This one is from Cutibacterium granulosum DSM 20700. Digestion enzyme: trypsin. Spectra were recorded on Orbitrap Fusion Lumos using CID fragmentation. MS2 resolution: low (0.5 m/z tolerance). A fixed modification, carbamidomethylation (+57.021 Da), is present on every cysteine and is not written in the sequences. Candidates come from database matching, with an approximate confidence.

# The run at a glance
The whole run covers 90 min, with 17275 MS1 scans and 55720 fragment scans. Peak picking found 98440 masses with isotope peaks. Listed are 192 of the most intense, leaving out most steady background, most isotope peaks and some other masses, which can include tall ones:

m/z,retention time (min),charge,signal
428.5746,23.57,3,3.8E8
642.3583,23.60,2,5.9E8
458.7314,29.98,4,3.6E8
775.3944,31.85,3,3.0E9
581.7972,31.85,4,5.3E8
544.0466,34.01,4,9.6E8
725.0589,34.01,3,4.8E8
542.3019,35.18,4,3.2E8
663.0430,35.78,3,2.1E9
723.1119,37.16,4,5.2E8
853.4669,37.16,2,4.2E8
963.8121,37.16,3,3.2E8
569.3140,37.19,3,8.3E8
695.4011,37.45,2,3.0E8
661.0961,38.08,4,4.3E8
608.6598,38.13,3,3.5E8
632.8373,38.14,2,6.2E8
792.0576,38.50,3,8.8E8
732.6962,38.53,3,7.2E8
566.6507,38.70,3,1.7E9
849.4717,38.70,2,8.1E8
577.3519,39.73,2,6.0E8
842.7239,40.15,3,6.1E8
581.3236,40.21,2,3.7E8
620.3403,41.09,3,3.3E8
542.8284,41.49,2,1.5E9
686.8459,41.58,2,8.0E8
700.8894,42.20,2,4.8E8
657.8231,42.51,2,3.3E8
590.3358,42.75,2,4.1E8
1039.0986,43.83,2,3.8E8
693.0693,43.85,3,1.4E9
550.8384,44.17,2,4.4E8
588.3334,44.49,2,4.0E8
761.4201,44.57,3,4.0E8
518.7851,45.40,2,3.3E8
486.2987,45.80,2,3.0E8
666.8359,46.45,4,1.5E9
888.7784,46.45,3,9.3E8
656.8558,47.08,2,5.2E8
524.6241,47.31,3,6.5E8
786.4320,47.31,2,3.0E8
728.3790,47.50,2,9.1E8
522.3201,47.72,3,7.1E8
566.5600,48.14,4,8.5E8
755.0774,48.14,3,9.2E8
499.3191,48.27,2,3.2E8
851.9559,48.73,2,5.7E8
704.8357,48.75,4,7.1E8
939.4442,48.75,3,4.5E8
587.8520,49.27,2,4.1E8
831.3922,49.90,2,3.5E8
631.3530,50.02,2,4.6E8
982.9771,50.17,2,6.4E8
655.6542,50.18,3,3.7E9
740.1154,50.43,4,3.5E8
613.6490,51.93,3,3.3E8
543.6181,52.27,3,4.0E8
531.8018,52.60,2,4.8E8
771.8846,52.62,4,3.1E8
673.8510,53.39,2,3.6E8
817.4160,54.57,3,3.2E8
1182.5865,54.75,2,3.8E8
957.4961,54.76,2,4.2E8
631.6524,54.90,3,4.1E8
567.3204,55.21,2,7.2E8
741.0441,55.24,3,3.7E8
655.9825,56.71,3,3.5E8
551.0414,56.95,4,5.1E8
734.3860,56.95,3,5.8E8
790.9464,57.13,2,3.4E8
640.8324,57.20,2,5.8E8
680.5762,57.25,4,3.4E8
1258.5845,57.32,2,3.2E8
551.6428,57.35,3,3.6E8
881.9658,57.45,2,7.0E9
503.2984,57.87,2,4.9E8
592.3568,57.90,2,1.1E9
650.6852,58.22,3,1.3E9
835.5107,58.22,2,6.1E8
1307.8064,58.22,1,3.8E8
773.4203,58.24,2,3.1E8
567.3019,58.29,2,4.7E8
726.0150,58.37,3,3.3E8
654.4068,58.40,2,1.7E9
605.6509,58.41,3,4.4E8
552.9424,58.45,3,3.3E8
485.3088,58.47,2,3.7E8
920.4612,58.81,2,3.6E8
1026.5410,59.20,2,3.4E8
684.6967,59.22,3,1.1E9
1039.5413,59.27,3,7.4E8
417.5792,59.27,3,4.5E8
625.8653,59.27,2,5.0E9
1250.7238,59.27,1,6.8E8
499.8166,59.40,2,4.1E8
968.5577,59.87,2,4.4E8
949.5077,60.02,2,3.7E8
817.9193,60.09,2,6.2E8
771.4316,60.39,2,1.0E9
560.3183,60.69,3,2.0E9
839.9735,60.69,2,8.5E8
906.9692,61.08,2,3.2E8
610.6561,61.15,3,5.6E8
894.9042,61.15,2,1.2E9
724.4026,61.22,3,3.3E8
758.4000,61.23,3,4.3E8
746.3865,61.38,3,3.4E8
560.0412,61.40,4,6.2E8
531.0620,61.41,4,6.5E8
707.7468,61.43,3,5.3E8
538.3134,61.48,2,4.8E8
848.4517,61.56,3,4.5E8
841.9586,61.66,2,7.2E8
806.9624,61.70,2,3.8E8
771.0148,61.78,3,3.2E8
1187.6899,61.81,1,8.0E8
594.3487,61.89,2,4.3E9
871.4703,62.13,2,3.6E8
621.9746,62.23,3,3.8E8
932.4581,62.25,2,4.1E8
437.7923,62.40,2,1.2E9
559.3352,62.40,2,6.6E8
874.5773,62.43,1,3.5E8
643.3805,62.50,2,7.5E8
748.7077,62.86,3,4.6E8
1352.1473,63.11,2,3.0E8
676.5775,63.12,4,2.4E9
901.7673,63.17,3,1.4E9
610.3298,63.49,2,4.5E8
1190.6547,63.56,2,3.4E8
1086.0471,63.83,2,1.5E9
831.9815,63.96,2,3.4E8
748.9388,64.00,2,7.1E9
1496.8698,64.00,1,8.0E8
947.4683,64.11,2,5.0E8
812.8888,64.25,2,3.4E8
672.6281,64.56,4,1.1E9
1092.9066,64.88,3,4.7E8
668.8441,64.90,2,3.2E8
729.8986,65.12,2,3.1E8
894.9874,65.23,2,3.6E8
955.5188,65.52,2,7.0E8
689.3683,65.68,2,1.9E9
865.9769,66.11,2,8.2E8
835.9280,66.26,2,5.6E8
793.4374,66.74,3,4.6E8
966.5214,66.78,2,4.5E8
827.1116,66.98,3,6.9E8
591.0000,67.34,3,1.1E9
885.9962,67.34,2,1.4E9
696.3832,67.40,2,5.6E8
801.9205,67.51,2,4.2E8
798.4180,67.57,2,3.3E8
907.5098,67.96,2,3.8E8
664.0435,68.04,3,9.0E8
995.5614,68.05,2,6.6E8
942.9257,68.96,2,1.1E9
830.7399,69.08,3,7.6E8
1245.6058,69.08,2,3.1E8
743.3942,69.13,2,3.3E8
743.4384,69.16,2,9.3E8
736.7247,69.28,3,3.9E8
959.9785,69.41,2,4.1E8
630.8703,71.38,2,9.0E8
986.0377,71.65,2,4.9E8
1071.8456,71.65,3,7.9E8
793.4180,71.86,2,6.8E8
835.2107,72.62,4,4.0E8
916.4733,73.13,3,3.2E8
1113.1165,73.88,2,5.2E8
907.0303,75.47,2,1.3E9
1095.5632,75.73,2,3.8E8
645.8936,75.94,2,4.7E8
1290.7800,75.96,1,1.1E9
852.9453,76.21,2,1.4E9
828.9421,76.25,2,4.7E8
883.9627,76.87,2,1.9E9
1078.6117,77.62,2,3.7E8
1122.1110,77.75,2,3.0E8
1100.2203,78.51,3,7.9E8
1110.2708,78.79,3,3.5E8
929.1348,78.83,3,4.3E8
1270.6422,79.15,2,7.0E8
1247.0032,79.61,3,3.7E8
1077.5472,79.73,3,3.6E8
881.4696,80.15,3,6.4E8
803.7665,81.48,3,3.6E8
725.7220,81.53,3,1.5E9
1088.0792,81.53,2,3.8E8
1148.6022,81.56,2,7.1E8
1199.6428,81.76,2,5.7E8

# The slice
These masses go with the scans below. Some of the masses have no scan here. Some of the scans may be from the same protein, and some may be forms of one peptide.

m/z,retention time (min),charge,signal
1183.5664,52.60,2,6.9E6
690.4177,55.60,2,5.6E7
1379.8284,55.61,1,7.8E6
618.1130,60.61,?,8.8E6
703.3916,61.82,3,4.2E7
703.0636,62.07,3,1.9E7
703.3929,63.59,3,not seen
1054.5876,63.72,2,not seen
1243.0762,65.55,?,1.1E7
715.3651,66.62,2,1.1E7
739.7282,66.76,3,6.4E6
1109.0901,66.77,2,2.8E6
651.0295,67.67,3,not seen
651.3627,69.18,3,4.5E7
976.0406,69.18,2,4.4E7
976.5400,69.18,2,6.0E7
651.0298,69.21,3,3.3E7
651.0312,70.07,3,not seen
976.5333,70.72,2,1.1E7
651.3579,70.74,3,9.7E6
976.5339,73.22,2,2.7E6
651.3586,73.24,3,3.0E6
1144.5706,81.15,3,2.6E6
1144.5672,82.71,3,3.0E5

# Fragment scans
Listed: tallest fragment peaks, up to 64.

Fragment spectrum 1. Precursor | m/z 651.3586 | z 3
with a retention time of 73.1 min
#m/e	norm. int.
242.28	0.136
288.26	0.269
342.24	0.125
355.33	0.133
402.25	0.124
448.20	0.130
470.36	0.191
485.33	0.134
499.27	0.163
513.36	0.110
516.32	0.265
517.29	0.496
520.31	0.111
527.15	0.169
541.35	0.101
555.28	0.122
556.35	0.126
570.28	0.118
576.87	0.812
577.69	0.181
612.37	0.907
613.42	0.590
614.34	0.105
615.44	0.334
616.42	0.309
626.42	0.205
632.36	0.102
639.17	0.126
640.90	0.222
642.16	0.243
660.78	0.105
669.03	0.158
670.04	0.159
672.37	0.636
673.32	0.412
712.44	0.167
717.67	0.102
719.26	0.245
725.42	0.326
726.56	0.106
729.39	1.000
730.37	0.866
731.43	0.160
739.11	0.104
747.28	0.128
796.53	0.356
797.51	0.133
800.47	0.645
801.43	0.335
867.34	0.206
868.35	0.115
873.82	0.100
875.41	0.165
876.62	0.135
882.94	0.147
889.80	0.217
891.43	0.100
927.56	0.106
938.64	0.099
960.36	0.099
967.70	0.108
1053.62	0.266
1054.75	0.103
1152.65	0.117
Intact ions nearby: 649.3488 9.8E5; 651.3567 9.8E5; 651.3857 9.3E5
Assigned peaks: 288.26 -> y(2), 402.25 -> y(3), 516.32 -> y(4), 615.44 -> y(5), 672.37 -> y(6), 729.39 -> y(7), 800.47 -> y(8), 891.43 -> y(19)^2+, 242.28 -> b(3), 355.33 -> b(4), 541.35 -> b(6), 725.42 -> b(8), 796.53 -> b(9), 938.64 -> b(11), 1053.62 -> b(12), 1152.65 -> b(13), 576.87 -> b(13)^2+, 612.37 -> b(14)^2+, 719.26 -> b(17)^2+, 889.80 -> b(20)^2+, 712.44 -> y(7)-17, 513.36 -> a(6), 626.42 -> a(7), 640.90 -> b(15)^2+ or y(14)-18^2+, 726.56 -> b(8) iso1, 797.51 -> b(9) iso1, 801.43 -> y(8) iso1, 1054.75 -> b(12) iso1
Rank 1: VAALN[+0.9840]ALAAAADVAGGVNNIR
Confidence in the match: 0.98

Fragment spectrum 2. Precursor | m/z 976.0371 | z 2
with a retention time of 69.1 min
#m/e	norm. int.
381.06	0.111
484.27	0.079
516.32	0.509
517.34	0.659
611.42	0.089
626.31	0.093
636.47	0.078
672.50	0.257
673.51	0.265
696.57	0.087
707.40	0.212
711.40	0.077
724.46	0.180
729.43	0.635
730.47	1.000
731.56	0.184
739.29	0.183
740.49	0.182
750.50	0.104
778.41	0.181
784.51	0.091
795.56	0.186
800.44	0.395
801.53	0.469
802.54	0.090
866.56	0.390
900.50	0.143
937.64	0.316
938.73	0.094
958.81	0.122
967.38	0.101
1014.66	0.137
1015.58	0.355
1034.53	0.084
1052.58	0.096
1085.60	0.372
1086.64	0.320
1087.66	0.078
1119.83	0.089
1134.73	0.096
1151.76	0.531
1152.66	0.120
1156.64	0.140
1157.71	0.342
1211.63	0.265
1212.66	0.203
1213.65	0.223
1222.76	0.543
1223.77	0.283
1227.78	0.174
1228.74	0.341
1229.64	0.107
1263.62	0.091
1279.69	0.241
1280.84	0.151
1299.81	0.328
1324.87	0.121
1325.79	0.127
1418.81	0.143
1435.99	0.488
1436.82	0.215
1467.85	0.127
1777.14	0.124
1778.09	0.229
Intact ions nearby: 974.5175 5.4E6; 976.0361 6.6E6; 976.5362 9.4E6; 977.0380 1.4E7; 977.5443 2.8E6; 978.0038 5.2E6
Compared with scan 1, the neutral mass is about 0.99 Da lighter. The peaks in common include scan 1's y(4), y(6), y(7) and y(8).
Assigned peaks: 516.32 -> y(4), 672.50 -> y(6), 729.43 -> y(7), 800.44 -> y(8), 1014.66 -> y(10), 1085.60 -> y(11), 1156.64 -> y(12), 1227.78 -> y(13), 724.46 -> b(8), 795.56 -> b(9), 866.56 -> b(10), 937.64 -> b(11), 1052.58 -> b(12), 1151.76 -> b(13), 1222.76 -> b(14), 1279.69 -> b(15), 1435.99 -> b(17), 1777.14 -> b(20), 711.40 -> y(7)-18, 636.47 -> b(7)-17, 707.40 -> b(8)-17, 778.41 -> b(9)-17, 1034.53 -> b(12)-18, 1134.73 -> b(13)-17, 1418.81 -> b(17)-17, 696.57 -> a(8), 967.38 -> precursor-18^2+, 938.73 -> b(11) iso1, 1086.64 -> y(11) iso1, 1152.66 -> b(13) iso1, 1223.77 -> b(14) iso1, 1280.84 -> b(15) iso1, 1436.82 -> b(17) iso1
Rank 1: VAALNALAAAADVAGGVNNIR
Confidence in the match: 0.99

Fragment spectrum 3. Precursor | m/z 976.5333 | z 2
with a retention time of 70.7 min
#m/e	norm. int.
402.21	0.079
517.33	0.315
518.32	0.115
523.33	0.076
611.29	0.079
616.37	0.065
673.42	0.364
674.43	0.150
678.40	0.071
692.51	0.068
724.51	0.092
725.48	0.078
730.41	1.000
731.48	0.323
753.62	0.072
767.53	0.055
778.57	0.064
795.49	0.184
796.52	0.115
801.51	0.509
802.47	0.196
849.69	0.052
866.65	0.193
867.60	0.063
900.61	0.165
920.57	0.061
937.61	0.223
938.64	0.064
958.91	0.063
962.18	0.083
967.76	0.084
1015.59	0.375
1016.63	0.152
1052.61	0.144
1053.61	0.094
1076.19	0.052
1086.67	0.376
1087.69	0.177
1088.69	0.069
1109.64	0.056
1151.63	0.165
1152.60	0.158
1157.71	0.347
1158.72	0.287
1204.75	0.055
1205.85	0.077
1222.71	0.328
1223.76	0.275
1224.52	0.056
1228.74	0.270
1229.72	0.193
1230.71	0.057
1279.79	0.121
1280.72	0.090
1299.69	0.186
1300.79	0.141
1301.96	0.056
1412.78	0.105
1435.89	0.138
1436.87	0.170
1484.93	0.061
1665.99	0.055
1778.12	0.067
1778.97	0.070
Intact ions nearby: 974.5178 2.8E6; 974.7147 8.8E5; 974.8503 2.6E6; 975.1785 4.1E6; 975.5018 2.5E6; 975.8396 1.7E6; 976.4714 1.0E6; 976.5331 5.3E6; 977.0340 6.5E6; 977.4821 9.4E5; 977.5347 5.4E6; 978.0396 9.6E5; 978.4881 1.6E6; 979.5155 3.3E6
Against scan 2, this peptide measures about 0.99 Da heavier. Recurring here: that scan's b(9), b(10), b(11), b(12), b(13), b(14), b(15) and b(17).
Assigned peaks: 402.21 -> y(3), 517.33 -> y(4), 616.37 -> y(5), 673.42 -> y(6), 730.41 -> y(7), 801.51 -> y(8), 900.61 -> y(9), 1015.59 -> y(10), 1086.67 -> y(11), 1157.71 -> y(12), 1228.74 -> y(13), 1299.69 -> y(14), 1412.78 -> y(15), 724.51 -> b(8), 795.49 -> b(9), 866.65 -> b(10), 937.61 -> b(11), 1052.61 -> b(12), 1151.63 -> b(13), 1222.71 -> b(14), 1279.79 -> b(15), 1435.89 -> b(17), 1778.12 -> b(20), 523.33 -> b(6)-17, 778.57 -> b(9)-17, 849.69 -> b(10)-17, 920.57 -> b(11)-17, 1204.75 -> b(14)-18, 1205.85 -> b(14)-17, 767.53 -> a(9), 967.76 -> precursor-18^2+, 518.32 -> y(4) iso1, 674.43 -> y(6) iso1, 731.48 -> y(7) iso1, 796.52 -> b(9) iso1, 802.47 -> y(8) iso1, 867.60 -> b(10) iso1, 938.64 -> b(11) iso1, 1016.63 -> y(10) iso1, 1053.61 -> b(12) iso1, 1087.69 -> y(11) iso1, 1158.72 -> y(12) iso1, 1223.76 -> b(14) iso1, 1229.72 -> y(13) iso1, 1280.72 -> b(15) iso1, 1300.79 -> y(14) iso1, 1778.97 -> b(20) iso1
Rank 1: VAALNALAAAADVAGGVN[+0.9840]NIR
Confidence in the match: 0.80
Also possible: VAALNALAAAADVAGGVNN[+0.9840]IR, 0.20
The site of the modification is ambiguous.

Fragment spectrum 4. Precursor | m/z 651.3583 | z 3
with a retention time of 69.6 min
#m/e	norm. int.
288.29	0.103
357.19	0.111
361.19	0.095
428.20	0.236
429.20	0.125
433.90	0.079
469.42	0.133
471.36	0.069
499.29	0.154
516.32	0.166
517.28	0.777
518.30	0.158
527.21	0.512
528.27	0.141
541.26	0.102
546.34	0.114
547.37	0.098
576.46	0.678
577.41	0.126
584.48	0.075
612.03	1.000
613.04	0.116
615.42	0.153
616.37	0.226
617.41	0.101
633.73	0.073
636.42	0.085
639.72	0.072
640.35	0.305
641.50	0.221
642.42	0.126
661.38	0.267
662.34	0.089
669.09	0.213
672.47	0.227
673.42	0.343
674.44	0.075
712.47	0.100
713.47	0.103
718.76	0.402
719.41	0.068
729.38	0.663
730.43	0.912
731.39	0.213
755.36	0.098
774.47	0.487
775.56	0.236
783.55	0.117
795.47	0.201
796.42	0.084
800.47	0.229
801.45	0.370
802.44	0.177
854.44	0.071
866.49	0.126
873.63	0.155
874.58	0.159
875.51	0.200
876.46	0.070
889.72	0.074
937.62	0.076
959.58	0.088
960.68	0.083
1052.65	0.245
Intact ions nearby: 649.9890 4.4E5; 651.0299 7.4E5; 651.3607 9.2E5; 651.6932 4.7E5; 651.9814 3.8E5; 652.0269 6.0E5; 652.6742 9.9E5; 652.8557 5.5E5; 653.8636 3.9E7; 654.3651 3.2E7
The same precursor as scan 1, but 4 min earlier. A modification may sit on another residue here, which would move the fragments between the two sites. Shared peaks include that scan's b(13)^2+, b(14)^2+, b(17)^2+, b(20)^2+ and y(2).
Assigned peaks: 288.29 -> y(2), 517.28 -> y(4), 616.37 -> y(5), 673.42 -> y(6), 730.43 -> y(7), 801.45 -> y(8), 795.47 -> b(9), 866.49 -> b(10), 433.90 -> b(10)^2+, 937.62 -> b(11), 1052.65 -> b(12), 527.21 -> b(12)^2+, 576.46 -> b(13)^2+, 612.03 -> b(14)^2+, 640.35 -> b(15)^2+, 669.09 -> b(16)^2+, 718.76 -> b(17)^2+, 889.72 -> b(20)^2+, 636.42 -> b(7)-17, 469.42 -> b(11)^2+ or b(5), 499.29 -> y(4)-18 or y(10)-18^2+, 518.30 -> y(4) iso1, 617.41 -> y(5) iso1, 674.44 -> y(6) iso1, 731.39 -> y(7) iso1, 796.42 -> b(9) iso1, 802.44 -> y(8) iso1
Rank 1: VAALNALAAAADVAGGVNN[+0.9840]IR
Confidence in the match: 0.55
Also possible: VAALNALAAAADVAGGVN[+0.9840]NIR, 0.40
The site of the modification is ambiguous.

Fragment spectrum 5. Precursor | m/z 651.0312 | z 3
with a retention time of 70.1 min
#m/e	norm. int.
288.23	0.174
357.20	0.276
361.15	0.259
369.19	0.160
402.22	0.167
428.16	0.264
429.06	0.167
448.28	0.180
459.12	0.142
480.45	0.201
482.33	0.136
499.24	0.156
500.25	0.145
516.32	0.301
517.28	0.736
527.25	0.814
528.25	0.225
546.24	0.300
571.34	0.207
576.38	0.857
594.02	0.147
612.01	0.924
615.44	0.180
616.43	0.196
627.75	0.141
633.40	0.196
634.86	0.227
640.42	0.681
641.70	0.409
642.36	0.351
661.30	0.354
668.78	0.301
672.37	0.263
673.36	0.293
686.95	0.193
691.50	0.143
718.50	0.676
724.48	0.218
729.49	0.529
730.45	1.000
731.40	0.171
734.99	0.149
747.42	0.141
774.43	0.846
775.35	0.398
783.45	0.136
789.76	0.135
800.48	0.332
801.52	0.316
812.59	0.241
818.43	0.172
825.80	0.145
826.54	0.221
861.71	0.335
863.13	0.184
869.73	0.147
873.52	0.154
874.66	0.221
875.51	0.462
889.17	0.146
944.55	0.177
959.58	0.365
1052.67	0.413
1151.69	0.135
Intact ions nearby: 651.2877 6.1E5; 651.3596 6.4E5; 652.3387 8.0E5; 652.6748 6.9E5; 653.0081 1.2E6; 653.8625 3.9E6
Same neutral mass as scan 2, at another charge. Recurring here: scan 2's b(8), b(12), b(13), y(4), y(6), y(7) and y(8).
Assigned peaks: 288.23 -> y(2), 402.22 -> y(3), 516.32 -> y(4), 615.44 -> y(5), 672.37 -> y(6), 729.49 -> y(7), 800.48 -> y(8), 724.48 -> b(8), 1052.67 -> b(12), 527.25 -> b(12)^2+, 1151.69 -> b(13), 576.38 -> b(13)^2+, 612.01 -> b(14)^2+, 640.42 -> b(15)^2+, 668.78 -> b(16)^2+, 718.50 -> b(17)^2+, 889.17 -> b(20)^2+, 783.45 -> y(8)-17
Rank 1: VAALNALAAAADVAGGVNNIR
Confidence in the match: 0.90

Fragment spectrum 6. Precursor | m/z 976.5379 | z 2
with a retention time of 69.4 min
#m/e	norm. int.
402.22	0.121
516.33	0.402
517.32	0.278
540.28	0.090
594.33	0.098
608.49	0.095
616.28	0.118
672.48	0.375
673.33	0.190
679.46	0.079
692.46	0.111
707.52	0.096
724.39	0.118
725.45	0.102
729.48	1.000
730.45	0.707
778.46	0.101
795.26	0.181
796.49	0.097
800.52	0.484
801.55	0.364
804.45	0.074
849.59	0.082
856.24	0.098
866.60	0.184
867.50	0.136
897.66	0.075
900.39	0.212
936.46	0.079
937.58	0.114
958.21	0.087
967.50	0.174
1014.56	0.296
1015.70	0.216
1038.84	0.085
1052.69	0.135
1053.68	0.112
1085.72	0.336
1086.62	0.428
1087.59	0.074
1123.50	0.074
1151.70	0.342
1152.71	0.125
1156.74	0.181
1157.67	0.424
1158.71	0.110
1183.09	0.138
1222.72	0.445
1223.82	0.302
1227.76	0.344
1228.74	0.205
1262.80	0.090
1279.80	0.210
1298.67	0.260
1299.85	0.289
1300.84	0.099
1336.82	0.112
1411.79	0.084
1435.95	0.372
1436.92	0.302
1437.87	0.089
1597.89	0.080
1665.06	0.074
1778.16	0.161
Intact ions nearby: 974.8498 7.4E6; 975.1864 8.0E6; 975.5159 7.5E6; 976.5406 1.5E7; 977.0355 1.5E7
Compared with scan 5, this peptide measures about 0.99 Da heavier. Shared peaks include scan 5's b(8), b(12), b(13) and y(3).
Assigned peaks: 402.22 -> y(3), 517.32 -> y(4), 616.28 -> y(5), 1086.62 -> y(11), 1157.67 -> y(12), 1228.74 -> y(13), 1299.85 -> y(14), 1597.89 -> y(17), 856.24 -> y(18)^2+, 540.28 -> b(6), 724.39 -> b(8), 866.60 -> b(10), 937.58 -> b(11), 1052.69 -> b(12), 1151.70 -> b(13), 1222.72 -> b(14), 1279.80 -> b(15), 1336.82 -> b(16), 1435.95 -> b(17), 1665.06 -> b(19), 1778.16 -> b(20), 707.52 -> b(8)-17, 778.46 -> b(9)-17, 849.59 -> b(10)-17, 1262.80 -> b(15)-17, 967.50 -> precursor-18^2+, 1053.68 -> b(12) iso1, 1087.59 -> y(11) iso1, 1152.71 -> b(13) iso1, 1158.71 -> y(12) iso1, 1223.82 -> b(14) iso1, 1300.84 -> y(14) iso1, 1436.92 -> b(17) iso1
Rank 1: VAALNALAAAADVAGGVN[+0.9840]NIR
Confidence in the match: 0.70
Also possible: VAALNALAAAADVAGGVNN[+0.9840]IR, 0.25
The site of the modification is ambiguous.

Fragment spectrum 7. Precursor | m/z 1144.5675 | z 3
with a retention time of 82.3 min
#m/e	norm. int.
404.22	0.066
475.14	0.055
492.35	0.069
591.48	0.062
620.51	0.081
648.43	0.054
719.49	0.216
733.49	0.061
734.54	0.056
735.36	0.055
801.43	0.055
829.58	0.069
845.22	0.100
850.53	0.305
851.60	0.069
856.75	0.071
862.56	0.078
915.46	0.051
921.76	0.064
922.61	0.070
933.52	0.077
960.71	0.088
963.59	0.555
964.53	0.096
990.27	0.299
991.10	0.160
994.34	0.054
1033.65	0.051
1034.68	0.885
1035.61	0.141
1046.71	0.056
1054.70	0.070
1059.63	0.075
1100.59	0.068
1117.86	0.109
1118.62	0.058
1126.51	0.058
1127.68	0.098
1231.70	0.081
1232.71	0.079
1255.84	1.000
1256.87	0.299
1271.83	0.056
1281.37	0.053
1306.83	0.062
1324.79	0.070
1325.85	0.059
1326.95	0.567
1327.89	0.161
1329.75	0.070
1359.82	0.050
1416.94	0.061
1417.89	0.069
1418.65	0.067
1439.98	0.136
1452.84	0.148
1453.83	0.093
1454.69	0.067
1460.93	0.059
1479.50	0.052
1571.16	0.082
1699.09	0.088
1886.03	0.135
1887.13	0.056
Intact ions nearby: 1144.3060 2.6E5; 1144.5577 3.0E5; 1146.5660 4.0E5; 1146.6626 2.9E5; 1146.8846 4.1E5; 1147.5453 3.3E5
Assigned peaks: 475.14 -> y(5), 591.48 -> y(11)^2+, 856.75 -> y(17)^2+, 990.27 -> y(20)^2+, 1324.79 -> b(13), 1452.84 -> b(14), 1255.84 -> b(25)^2+, 801.43 -> b(8)-18, 862.56 -> a(9), 1325.85 -> b(13) iso1, 1453.83 -> b(14) iso1
Rank 1: VVVYVASTADFTAQPAVAN[+0.9840]GASELFGEIFGDAGR as its M+1 isotope
Confidence in the match: 0.55

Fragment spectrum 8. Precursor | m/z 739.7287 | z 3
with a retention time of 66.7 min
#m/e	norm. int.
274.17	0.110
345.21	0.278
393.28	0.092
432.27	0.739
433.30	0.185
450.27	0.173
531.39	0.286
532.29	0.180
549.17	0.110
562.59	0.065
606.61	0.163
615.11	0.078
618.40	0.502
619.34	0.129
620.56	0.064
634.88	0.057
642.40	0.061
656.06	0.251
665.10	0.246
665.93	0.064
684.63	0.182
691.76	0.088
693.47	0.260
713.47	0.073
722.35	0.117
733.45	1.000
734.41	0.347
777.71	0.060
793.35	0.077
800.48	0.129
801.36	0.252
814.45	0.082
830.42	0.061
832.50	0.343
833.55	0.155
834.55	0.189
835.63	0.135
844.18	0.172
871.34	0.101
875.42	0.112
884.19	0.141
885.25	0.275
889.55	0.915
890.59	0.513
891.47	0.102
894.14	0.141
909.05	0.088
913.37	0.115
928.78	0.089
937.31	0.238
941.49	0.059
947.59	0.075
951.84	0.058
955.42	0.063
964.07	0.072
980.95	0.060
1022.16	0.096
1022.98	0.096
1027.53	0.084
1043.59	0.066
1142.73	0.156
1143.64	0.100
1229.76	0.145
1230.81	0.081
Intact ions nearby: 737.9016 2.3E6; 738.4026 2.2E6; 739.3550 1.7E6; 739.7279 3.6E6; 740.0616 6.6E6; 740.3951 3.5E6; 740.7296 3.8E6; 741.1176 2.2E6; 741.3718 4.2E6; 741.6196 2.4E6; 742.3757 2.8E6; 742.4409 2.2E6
Assigned peaks: 274.17 -> y(2), 345.21 -> y(3), 432.27 -> y(4), 531.39 -> y(5), 618.40 -> y(6), 733.45 -> y(7), 832.50 -> y(8), 889.55 -> y(9), 1043.59 -> b(10), 1142.73 -> b(11), 1229.76 -> b(12), 665.10 -> b(13)^2+, 800.48 -> b(16)^2+, 844.18 -> b(17)^2+, 937.31 -> b(19)^2+, 1022.16 -> b(21)^2+, 656.06 -> b(13)-18^2+, 433.30 -> y(4) iso1, 619.34 -> y(6) iso1, 734.41 -> y(7) iso1, 833.55 -> y(8) iso1, 890.59 -> y(9) iso1, 1143.64 -> b(11) iso1, 1230.81 -> b(12) iso1
Rank 1: ASVGSFFHLPVSVGVDSVSAVR
Confidence in the match: 0.99

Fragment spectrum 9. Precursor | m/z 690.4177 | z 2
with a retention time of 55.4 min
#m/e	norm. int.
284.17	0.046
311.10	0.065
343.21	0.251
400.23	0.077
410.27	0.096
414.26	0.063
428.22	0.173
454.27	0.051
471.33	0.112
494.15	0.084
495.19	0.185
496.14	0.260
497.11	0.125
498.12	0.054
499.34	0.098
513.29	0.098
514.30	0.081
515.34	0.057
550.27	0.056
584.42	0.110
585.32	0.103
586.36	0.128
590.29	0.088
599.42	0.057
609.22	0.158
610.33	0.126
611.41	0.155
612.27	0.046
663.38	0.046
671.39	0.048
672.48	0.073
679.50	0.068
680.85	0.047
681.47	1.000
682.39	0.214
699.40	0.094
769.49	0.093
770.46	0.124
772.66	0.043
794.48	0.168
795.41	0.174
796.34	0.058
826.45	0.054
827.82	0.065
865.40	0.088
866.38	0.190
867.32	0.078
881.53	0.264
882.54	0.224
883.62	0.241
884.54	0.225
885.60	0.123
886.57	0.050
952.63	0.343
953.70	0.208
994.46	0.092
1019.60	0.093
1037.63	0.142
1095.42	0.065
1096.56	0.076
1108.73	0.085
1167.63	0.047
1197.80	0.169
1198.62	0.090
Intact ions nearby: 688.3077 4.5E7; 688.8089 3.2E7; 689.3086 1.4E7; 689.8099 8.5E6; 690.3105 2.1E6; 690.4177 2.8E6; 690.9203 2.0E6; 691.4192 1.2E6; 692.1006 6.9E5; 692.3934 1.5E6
Assigned peaks: 343.21 -> y(3), 414.26 -> y(4), 471.33 -> y(5), 584.42 -> y(6), 794.48 -> y(8), 881.53 -> y(9), 952.63 -> y(10), 1108.73 -> y(12), 611.41 -> y(13)^2+, 428.22 -> b(5), 499.34 -> b(6), 586.36 -> b(7), 699.40 -> b(8), 1037.63 -> b(12), 454.27 -> y(5)-17, 663.38 -> y(7)-18, 311.10 -> b(4)-18, 410.27 -> b(5)-18, 1019.60 -> b(12)-18, 400.23 -> a(5), 671.39 -> a(8), 953.70 -> y(10) iso1
Rank 1: SAIGVASLPLGAPVK
Confidence in the match: 0.99

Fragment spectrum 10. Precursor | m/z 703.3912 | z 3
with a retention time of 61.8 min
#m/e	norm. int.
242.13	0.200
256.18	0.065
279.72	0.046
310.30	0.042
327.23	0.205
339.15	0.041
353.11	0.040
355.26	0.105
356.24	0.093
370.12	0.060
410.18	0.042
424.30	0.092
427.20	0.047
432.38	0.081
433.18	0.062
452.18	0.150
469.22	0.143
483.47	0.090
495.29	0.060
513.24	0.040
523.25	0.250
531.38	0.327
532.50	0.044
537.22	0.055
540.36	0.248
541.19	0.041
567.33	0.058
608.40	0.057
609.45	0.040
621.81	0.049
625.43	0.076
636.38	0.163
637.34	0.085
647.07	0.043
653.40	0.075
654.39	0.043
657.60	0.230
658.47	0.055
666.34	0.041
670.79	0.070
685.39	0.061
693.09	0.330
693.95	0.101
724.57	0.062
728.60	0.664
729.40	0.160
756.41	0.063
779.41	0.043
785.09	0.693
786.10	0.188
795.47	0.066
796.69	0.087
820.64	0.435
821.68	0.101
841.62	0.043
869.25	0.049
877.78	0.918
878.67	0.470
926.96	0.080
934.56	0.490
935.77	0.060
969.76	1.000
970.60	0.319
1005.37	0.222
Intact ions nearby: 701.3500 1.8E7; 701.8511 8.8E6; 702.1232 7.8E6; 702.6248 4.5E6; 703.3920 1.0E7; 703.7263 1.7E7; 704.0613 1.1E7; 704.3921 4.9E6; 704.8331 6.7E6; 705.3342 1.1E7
Relative to scan 1, the neutral mass is about 156.10 Da heavier. Shared peaks include that scan's b(3) and b(4). Shifted by that mass, divided by the ion's charge: scan 1's y(19)^2+ to 969.76 (y(20)^2+ here).
Assigned peaks: 621.81 -> y(12)^2+, 657.60 -> y(13)^2+, 693.09 -> y(14)^2+, 728.60 -> y(15)^2+, 785.09 -> y(16)^2+, 820.64 -> y(17)^2+, 877.78 -> y(18)^2+, 969.76 -> y(20)^2+, 1005.37 -> y(21)^2+, 242.13 -> b(3), 355.26 -> b(4), 540.36 -> b(6), 653.40 -> b(7), 724.57 -> b(8), 795.47 -> b(9), 452.18 -> b(5)-17, 523.25 -> b(6)-17, 636.38 -> b(7)-17, 327.23 -> a(4) or b(7)^2+, 469.22 -> b(5) or b(11)^2+, 541.19 -> b(6) iso1, 637.34 -> b(7)-17 iso1
Rank 1: VAALNALAAAADVAGGVN[+0.9840]NIRR
Confidence in the match: 0.65
Also possible: VAALNALAAAADVAGGVNN[+0.9840]IRR, 0.30
The site of the modification is ambiguous.

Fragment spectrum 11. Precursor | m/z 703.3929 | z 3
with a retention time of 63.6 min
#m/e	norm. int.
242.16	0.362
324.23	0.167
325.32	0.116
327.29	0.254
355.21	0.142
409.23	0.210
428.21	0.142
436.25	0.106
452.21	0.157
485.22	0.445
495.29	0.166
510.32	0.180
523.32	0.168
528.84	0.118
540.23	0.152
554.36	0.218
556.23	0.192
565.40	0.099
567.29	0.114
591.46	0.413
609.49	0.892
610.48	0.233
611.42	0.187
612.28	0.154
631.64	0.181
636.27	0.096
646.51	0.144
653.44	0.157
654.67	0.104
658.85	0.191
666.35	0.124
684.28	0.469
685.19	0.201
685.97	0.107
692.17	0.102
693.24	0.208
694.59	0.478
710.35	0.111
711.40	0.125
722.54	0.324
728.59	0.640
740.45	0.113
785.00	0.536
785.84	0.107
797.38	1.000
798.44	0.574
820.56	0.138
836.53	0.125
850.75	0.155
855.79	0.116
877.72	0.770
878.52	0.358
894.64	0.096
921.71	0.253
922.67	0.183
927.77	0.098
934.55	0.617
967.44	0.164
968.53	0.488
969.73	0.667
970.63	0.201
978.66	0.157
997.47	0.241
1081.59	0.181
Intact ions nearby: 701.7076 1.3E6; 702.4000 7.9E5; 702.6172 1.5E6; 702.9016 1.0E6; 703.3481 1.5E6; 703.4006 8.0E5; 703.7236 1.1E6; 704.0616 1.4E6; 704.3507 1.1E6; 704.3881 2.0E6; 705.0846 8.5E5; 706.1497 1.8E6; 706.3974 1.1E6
Assigned peaks: 528.84 -> y(10)^2+, 693.24 -> y(14)^2+, 728.59 -> y(15)^2+, 785.00 -> y(16)^2+, 820.56 -> y(17)^2+, 877.72 -> y(18)^2+, 969.73 -> y(20)^2+, 242.16 -> b(3), 355.21 -> b(4), 540.23 -> b(6), 653.44 -> b(7), 967.44 -> b(21)^2+, 452.21 -> b(5)-17, 523.32 -> b(6)-17, 327.29 -> a(4) or b(7)^2+
Rank 1: VAALNALAAAADVAGGVNN[+0.9840]IRR
Confidence in the match: 0.40
Also possible: VAALNALAAAADVAGGVN[+0.9840]NIRR, 0.40
The site of the modification is ambiguous.

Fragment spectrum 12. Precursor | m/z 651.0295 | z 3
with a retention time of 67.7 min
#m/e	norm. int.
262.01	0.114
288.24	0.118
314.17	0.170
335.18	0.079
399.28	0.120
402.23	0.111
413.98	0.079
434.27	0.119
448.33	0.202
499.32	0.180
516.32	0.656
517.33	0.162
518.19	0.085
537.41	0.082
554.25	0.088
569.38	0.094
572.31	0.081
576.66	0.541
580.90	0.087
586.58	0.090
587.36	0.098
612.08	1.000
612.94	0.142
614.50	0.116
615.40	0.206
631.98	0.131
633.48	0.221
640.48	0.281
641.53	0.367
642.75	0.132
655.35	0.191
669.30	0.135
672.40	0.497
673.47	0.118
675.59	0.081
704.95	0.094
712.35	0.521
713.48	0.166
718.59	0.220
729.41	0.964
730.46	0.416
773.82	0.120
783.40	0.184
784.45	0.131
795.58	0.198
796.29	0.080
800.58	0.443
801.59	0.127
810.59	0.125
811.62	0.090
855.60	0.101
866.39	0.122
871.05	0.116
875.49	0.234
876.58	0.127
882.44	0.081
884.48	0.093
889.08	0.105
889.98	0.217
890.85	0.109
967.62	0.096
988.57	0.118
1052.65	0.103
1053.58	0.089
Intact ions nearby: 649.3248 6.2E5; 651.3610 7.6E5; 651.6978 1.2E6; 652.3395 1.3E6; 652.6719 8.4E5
The same precursor as scan 5, but 2 min earlier. The peaks in common include that scan's b(20)^2+, y(2), y(3), y(4), y(5), y(6), y(7) and y(8).
Assigned peaks: 288.24 -> y(2), 402.23 -> y(3), 516.32 -> y(4), 615.40 -> y(5), 672.40 -> y(6), 729.41 -> y(7), 800.58 -> y(8), 614.50 -> y(13)^2+, 855.60 -> y(18)^2+, 795.58 -> b(9), 1052.65 -> b(12), 576.66 -> b(13)^2+, 612.08 -> b(14)^2+, 640.48 -> b(15)^2+, 718.59 -> b(17)^2+, 889.08 -> b(20)^2+, 655.35 -> y(6)-17, 783.40 -> y(8)-17, 517.33 -> y(4) iso1, 673.47 -> y(6) iso1, 730.46 -> y(7) iso1, 801.59 -> y(8) iso1
Rank 1: VAALNALAAAADVAGGVNNIR
Confidence in the match: 0.99

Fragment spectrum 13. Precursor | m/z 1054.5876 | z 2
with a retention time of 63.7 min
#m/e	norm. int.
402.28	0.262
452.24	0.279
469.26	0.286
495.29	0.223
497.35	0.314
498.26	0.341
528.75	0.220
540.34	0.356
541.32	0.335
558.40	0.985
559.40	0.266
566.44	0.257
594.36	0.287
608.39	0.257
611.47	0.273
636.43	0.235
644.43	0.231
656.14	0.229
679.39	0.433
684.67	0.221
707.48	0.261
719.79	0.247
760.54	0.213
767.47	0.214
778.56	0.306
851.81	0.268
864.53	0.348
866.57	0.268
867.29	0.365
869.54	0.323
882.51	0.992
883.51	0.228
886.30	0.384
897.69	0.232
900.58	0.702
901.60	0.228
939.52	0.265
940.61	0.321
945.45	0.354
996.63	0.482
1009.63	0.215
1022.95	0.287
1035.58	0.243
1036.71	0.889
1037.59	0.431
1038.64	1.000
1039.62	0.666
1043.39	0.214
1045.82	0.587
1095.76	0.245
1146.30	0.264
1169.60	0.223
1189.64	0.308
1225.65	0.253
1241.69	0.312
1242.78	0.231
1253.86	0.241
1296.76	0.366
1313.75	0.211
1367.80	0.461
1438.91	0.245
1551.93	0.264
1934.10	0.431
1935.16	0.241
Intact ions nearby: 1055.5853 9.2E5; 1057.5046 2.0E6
Compared with scan 2, the neutral mass is about 157.10 Da heavier. Shared peaks include that scan's b(10). Shifted by that mass: scan 2's b(20) to 1934.10 (b(21) here), y(7) to 886.30 (y(8) here), y(12) to 1313.75 (y(13) here).
Assigned peaks: 558.40 -> y(4), 886.30 -> y(8), 1313.75 -> y(13), 469.26 -> b(5), 540.34 -> b(6), 866.57 -> b(10), 1934.10 -> b(21), 939.52 -> y(9)-18, 1038.64 -> y(10)-18, 1225.65 -> y(12)-17, 1438.91 -> y(15)-17, 1551.93 -> y(16)-17, 452.24 -> b(5)-17, 636.43 -> b(7)-17, 707.48 -> b(8)-17, 778.56 -> b(9)-17, 1035.58 -> b(12)-17, 767.47 -> a(9), 1045.82 -> precursor-18^2+, 559.40 -> y(4) iso1, 1039.62 -> y(10)-18 iso1, 1935.16 -> b(21) iso1
Rank 1: VAALNALAAAADVAGGVN[+0.9840]NIRR
Confidence in the match: 0.85

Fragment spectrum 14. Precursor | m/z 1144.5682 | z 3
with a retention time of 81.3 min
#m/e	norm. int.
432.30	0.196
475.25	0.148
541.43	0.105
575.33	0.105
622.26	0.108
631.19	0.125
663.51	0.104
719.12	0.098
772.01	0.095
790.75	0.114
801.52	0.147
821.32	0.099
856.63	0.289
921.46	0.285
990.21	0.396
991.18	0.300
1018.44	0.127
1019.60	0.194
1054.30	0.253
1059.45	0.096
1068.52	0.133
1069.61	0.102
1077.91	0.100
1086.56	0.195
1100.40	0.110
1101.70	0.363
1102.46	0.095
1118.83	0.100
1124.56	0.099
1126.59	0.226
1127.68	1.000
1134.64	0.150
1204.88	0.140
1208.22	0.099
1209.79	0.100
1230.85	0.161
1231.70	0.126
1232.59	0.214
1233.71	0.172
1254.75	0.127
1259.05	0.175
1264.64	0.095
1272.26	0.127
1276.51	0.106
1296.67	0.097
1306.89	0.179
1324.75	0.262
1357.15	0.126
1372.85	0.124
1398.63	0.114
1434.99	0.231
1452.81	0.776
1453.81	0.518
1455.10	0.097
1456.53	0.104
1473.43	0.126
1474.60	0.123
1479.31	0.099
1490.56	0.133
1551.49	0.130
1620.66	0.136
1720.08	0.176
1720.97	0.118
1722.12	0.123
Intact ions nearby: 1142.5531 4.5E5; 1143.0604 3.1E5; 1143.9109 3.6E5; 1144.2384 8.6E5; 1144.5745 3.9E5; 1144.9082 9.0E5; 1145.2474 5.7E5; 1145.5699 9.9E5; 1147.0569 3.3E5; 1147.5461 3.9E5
Assigned peaks: 475.25 -> y(5), 622.26 -> y(6), 921.46 -> y(9), 1068.52 -> y(10), 856.63 -> y(17)^2+, 990.21 -> y(20)^2+, 1054.30 -> y(21)^2+, 1306.89 -> y(26)^2+, 1357.15 -> y(27)^2+, 1324.75 -> b(13), 1452.81 -> b(14), 1720.08 -> b(17), 801.52 -> b(8)-18, 1134.64 -> b(11)-18, 1069.61 -> y(10) iso1, 1453.81 -> b(14) iso1, 1720.97 -> b(17) iso1
Rank 1: VVVYVASTADFTAQPAVAN[+0.9840]GASELFGEIFGDAGR as its M+1 isotope
Confidence in the match: 0.85

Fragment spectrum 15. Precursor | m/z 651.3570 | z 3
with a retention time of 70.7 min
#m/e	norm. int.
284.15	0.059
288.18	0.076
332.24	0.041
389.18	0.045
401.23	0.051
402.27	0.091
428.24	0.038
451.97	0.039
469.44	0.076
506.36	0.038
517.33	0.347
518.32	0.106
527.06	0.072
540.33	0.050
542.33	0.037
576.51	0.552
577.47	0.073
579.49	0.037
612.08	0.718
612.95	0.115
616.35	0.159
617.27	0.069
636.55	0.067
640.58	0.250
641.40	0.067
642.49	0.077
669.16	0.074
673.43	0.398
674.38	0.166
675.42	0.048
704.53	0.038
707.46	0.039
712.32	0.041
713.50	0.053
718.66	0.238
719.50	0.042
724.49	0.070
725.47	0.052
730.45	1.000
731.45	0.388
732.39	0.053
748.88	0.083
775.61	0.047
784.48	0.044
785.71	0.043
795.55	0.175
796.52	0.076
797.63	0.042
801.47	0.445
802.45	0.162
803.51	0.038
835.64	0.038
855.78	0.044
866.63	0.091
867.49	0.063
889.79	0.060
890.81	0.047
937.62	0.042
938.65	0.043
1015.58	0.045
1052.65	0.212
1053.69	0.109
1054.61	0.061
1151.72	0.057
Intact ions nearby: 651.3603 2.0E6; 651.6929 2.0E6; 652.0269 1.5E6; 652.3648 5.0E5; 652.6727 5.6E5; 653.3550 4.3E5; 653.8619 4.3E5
The same precursor as scan 1, but 2 min earlier. A modification may sit on another residue here, which would move the fragments between the two sites. The peaks in common include scan 1's b(13)^2+, b(14)^2+, y(2) and y(3).
Assigned peaks: 288.18 -> y(2), 402.27 -> y(3), 517.33 -> y(4), 616.35 -> y(5), 673.43 -> y(6), 730.45 -> y(7), 801.47 -> y(8), 401.23 -> y(8)^2+, 1015.58 -> y(10), 579.49 -> y(12)^2+, 540.33 -> b(6), 724.49 -> b(8), 795.55 -> b(9), 866.63 -> b(10), 937.62 -> b(11), 1052.65 -> b(12), 1151.72 -> b(13), 576.51 -> b(13)^2+, 612.08 -> b(14)^2+, 640.58 -> b(15)^2+, 718.66 -> b(17)^2+, 784.48 -> y(8)-17, 518.32 -> y(4) iso1, 617.27 -> y(5) iso1, 674.38 -> y(6) iso1, 731.45 -> y(7) iso1, 796.52 -> b(9) iso1, 802.45 -> y(8) iso1, 867.49 -> b(10) iso1, 1053.69 -> b(12) iso1
Rank 1: VAALNALAAAADVAGGVN[+0.9840]NIR
Confidence in the match: 0.80
Also possible: VAALNALAAAADVAGGVNN[+0.9840]IR, 0.20
The site of the modification is ambiguous.

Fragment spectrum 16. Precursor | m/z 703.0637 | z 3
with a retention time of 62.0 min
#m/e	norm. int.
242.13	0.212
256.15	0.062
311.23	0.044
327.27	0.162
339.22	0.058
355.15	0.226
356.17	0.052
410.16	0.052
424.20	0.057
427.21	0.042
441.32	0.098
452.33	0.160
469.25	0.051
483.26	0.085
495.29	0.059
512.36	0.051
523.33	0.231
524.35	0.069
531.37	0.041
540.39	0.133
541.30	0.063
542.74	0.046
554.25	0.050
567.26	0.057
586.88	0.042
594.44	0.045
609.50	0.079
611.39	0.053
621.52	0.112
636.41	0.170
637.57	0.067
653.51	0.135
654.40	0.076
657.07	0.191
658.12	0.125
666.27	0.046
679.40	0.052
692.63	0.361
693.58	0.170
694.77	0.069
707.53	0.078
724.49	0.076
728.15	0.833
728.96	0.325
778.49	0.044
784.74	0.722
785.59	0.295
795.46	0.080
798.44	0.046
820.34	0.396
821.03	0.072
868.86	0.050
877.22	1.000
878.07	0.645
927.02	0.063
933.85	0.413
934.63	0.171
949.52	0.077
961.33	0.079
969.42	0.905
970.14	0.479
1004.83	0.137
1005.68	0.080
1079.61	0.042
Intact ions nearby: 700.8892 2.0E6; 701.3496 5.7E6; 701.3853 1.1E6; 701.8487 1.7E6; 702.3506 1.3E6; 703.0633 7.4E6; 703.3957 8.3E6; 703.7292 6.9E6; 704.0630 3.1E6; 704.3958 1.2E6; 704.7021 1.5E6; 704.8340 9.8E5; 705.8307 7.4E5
Relative to scan 12, the neutral mass is about 156.10 Da heavier. Recurring here: scan 12's b(9). Moved by the same mass, divided by the ion's charge: that scan's y(13)^2+ to 692.63 (y(14)^2+ here), y(18)^2+ to 933.85 (y(19)^2+ here).
Assigned peaks: 621.52 -> y(12)^2+, 657.07 -> y(13)^2+, 692.63 -> y(14)^2+, 728.15 -> y(15)^2+, 784.74 -> y(16)^2+, 820.34 -> y(17)^2+, 877.22 -> y(18)^2+, 933.85 -> y(19)^2+, 969.42 -> y(20)^2+, 1004.83 -> y(21)^2+, 242.13 -> b(3), 355.15 -> b(4), 653.51 -> b(7), 724.49 -> b(8), 795.46 -> b(9), 452.33 -> b(5)-17, 636.41 -> b(7)-17, 707.53 -> b(8)-17, 778.49 -> b(9)-17, 441.32 -> a(5), 327.27 -> a(4) or b(7)^2+, 523.33 -> b(6)-17 or y(16)^3+, 540.39 -> b(6) or y(4)-18, 356.17 -> b(4) iso1, 637.57 -> b(7)-17 iso1
Rank 1: VAALNALAAAADVAGGVNNIRR
Confidence in the match: 0.90

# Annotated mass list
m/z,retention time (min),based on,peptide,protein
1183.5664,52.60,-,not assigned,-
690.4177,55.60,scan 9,SAIGVASLPLGAPVK,Endoribonuclease L-PSP (U1FCN7)
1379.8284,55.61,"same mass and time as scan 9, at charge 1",SAIGVASLPLGAPVK,Endoribonuclease L-PSP (U1FCN7)
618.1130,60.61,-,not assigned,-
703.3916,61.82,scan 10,VAALNALAAAADVAGGVN[+0.9840]NIRR (site uncertain),Endoribonuclease L-PSP (U1FCN7)
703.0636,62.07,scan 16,VAALNALAAAADVAGGVNNIRR,Endoribonuclease L-PSP (U1FCN7)
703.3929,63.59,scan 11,VAALNALAAAADVAGGVNN[+0.9840]IRR (only a guess),"Endoribonuclease L-PSP (U1FCN7), if the peptide is right"
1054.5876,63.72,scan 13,VAALNALAAAADVAGGVN[+0.9840]NIRR,Endoribonuclease L-PSP (U1FCN7)
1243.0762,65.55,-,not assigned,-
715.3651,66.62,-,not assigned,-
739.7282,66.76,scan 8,ASVGSFFHLPVSVGVDSVSAVR,"RNA methyltransferase, TrmH family protein (U1EUQ5)"
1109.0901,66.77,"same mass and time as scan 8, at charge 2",ASVGSFFHLPVSVGVDSVSAVR,"RNA methyltransferase, TrmH family protein (U1EUQ5)"
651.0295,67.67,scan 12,VAALNALAAAADVAGGVNNIR,Endoribonuclease L-PSP (U1FCN7)
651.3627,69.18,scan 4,VAALNALAAAADVAGGVNN[+0.9840]IR (site uncertain),Endoribonuclease L-PSP (U1FCN7)
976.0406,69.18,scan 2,VAALNALAAAADVAGGVNNIR,Endoribonuclease L-PSP (U1FCN7)
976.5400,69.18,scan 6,VAALNALAAAADVAGGVN[+0.9840]NIR (site uncertain),Endoribonuclease L-PSP (U1FCN7)
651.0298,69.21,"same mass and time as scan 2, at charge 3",VAALNALAAAADVAGGVNNIR,Endoribonuclease L-PSP (U1FCN7)
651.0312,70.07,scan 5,VAALNALAAAADVAGGVNNIR,Endoribonuclease L-PSP (U1FCN7)
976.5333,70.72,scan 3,VAALNALAAAADVAGGVN[+0.9840]NIR (site uncertain),Endoribonuclease L-PSP (U1FCN7)
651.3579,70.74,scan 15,VAALNALAAAADVAGGVN[+0.9840]NIR (site uncertain),Endoribonuclease L-PSP (U1FCN7)
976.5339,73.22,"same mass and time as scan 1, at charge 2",VAALN[+0.9840]ALAAAADVAGGVNNIR,Endoribonuclease L-PSP (U1FCN7)
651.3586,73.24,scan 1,VAALN[+0.9840]ALAAAADVAGGVNNIR,Endoribonuclease L-PSP (U1FCN7)
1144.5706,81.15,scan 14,VVVYVASTADFTAQPAVAN[+0.9840]GASELFGEIFGDAGR as its M+1 isotope,Endoribonuclease L-PSP (U1FCN7)
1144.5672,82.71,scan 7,VVVYVASTADFTAQPAVAN[+0.9840]GASELFGEIFGDAGR as its M+1 isotope (uncertain),"Endoribonuclease L-PSP (U1FCN7), if the peptide is right"

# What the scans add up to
- Scans 1, 2, 3, 4, 5, 6, 9, 10, 12, 13, 14, 15 and 16: 4 peptides of Endoribonuclease L-PSP (H641_04986, U1FCN7). These scans cover residues 68-89, 93-126 and 130-144 of its 151 residues. Scans 7 and 11 may belong here too.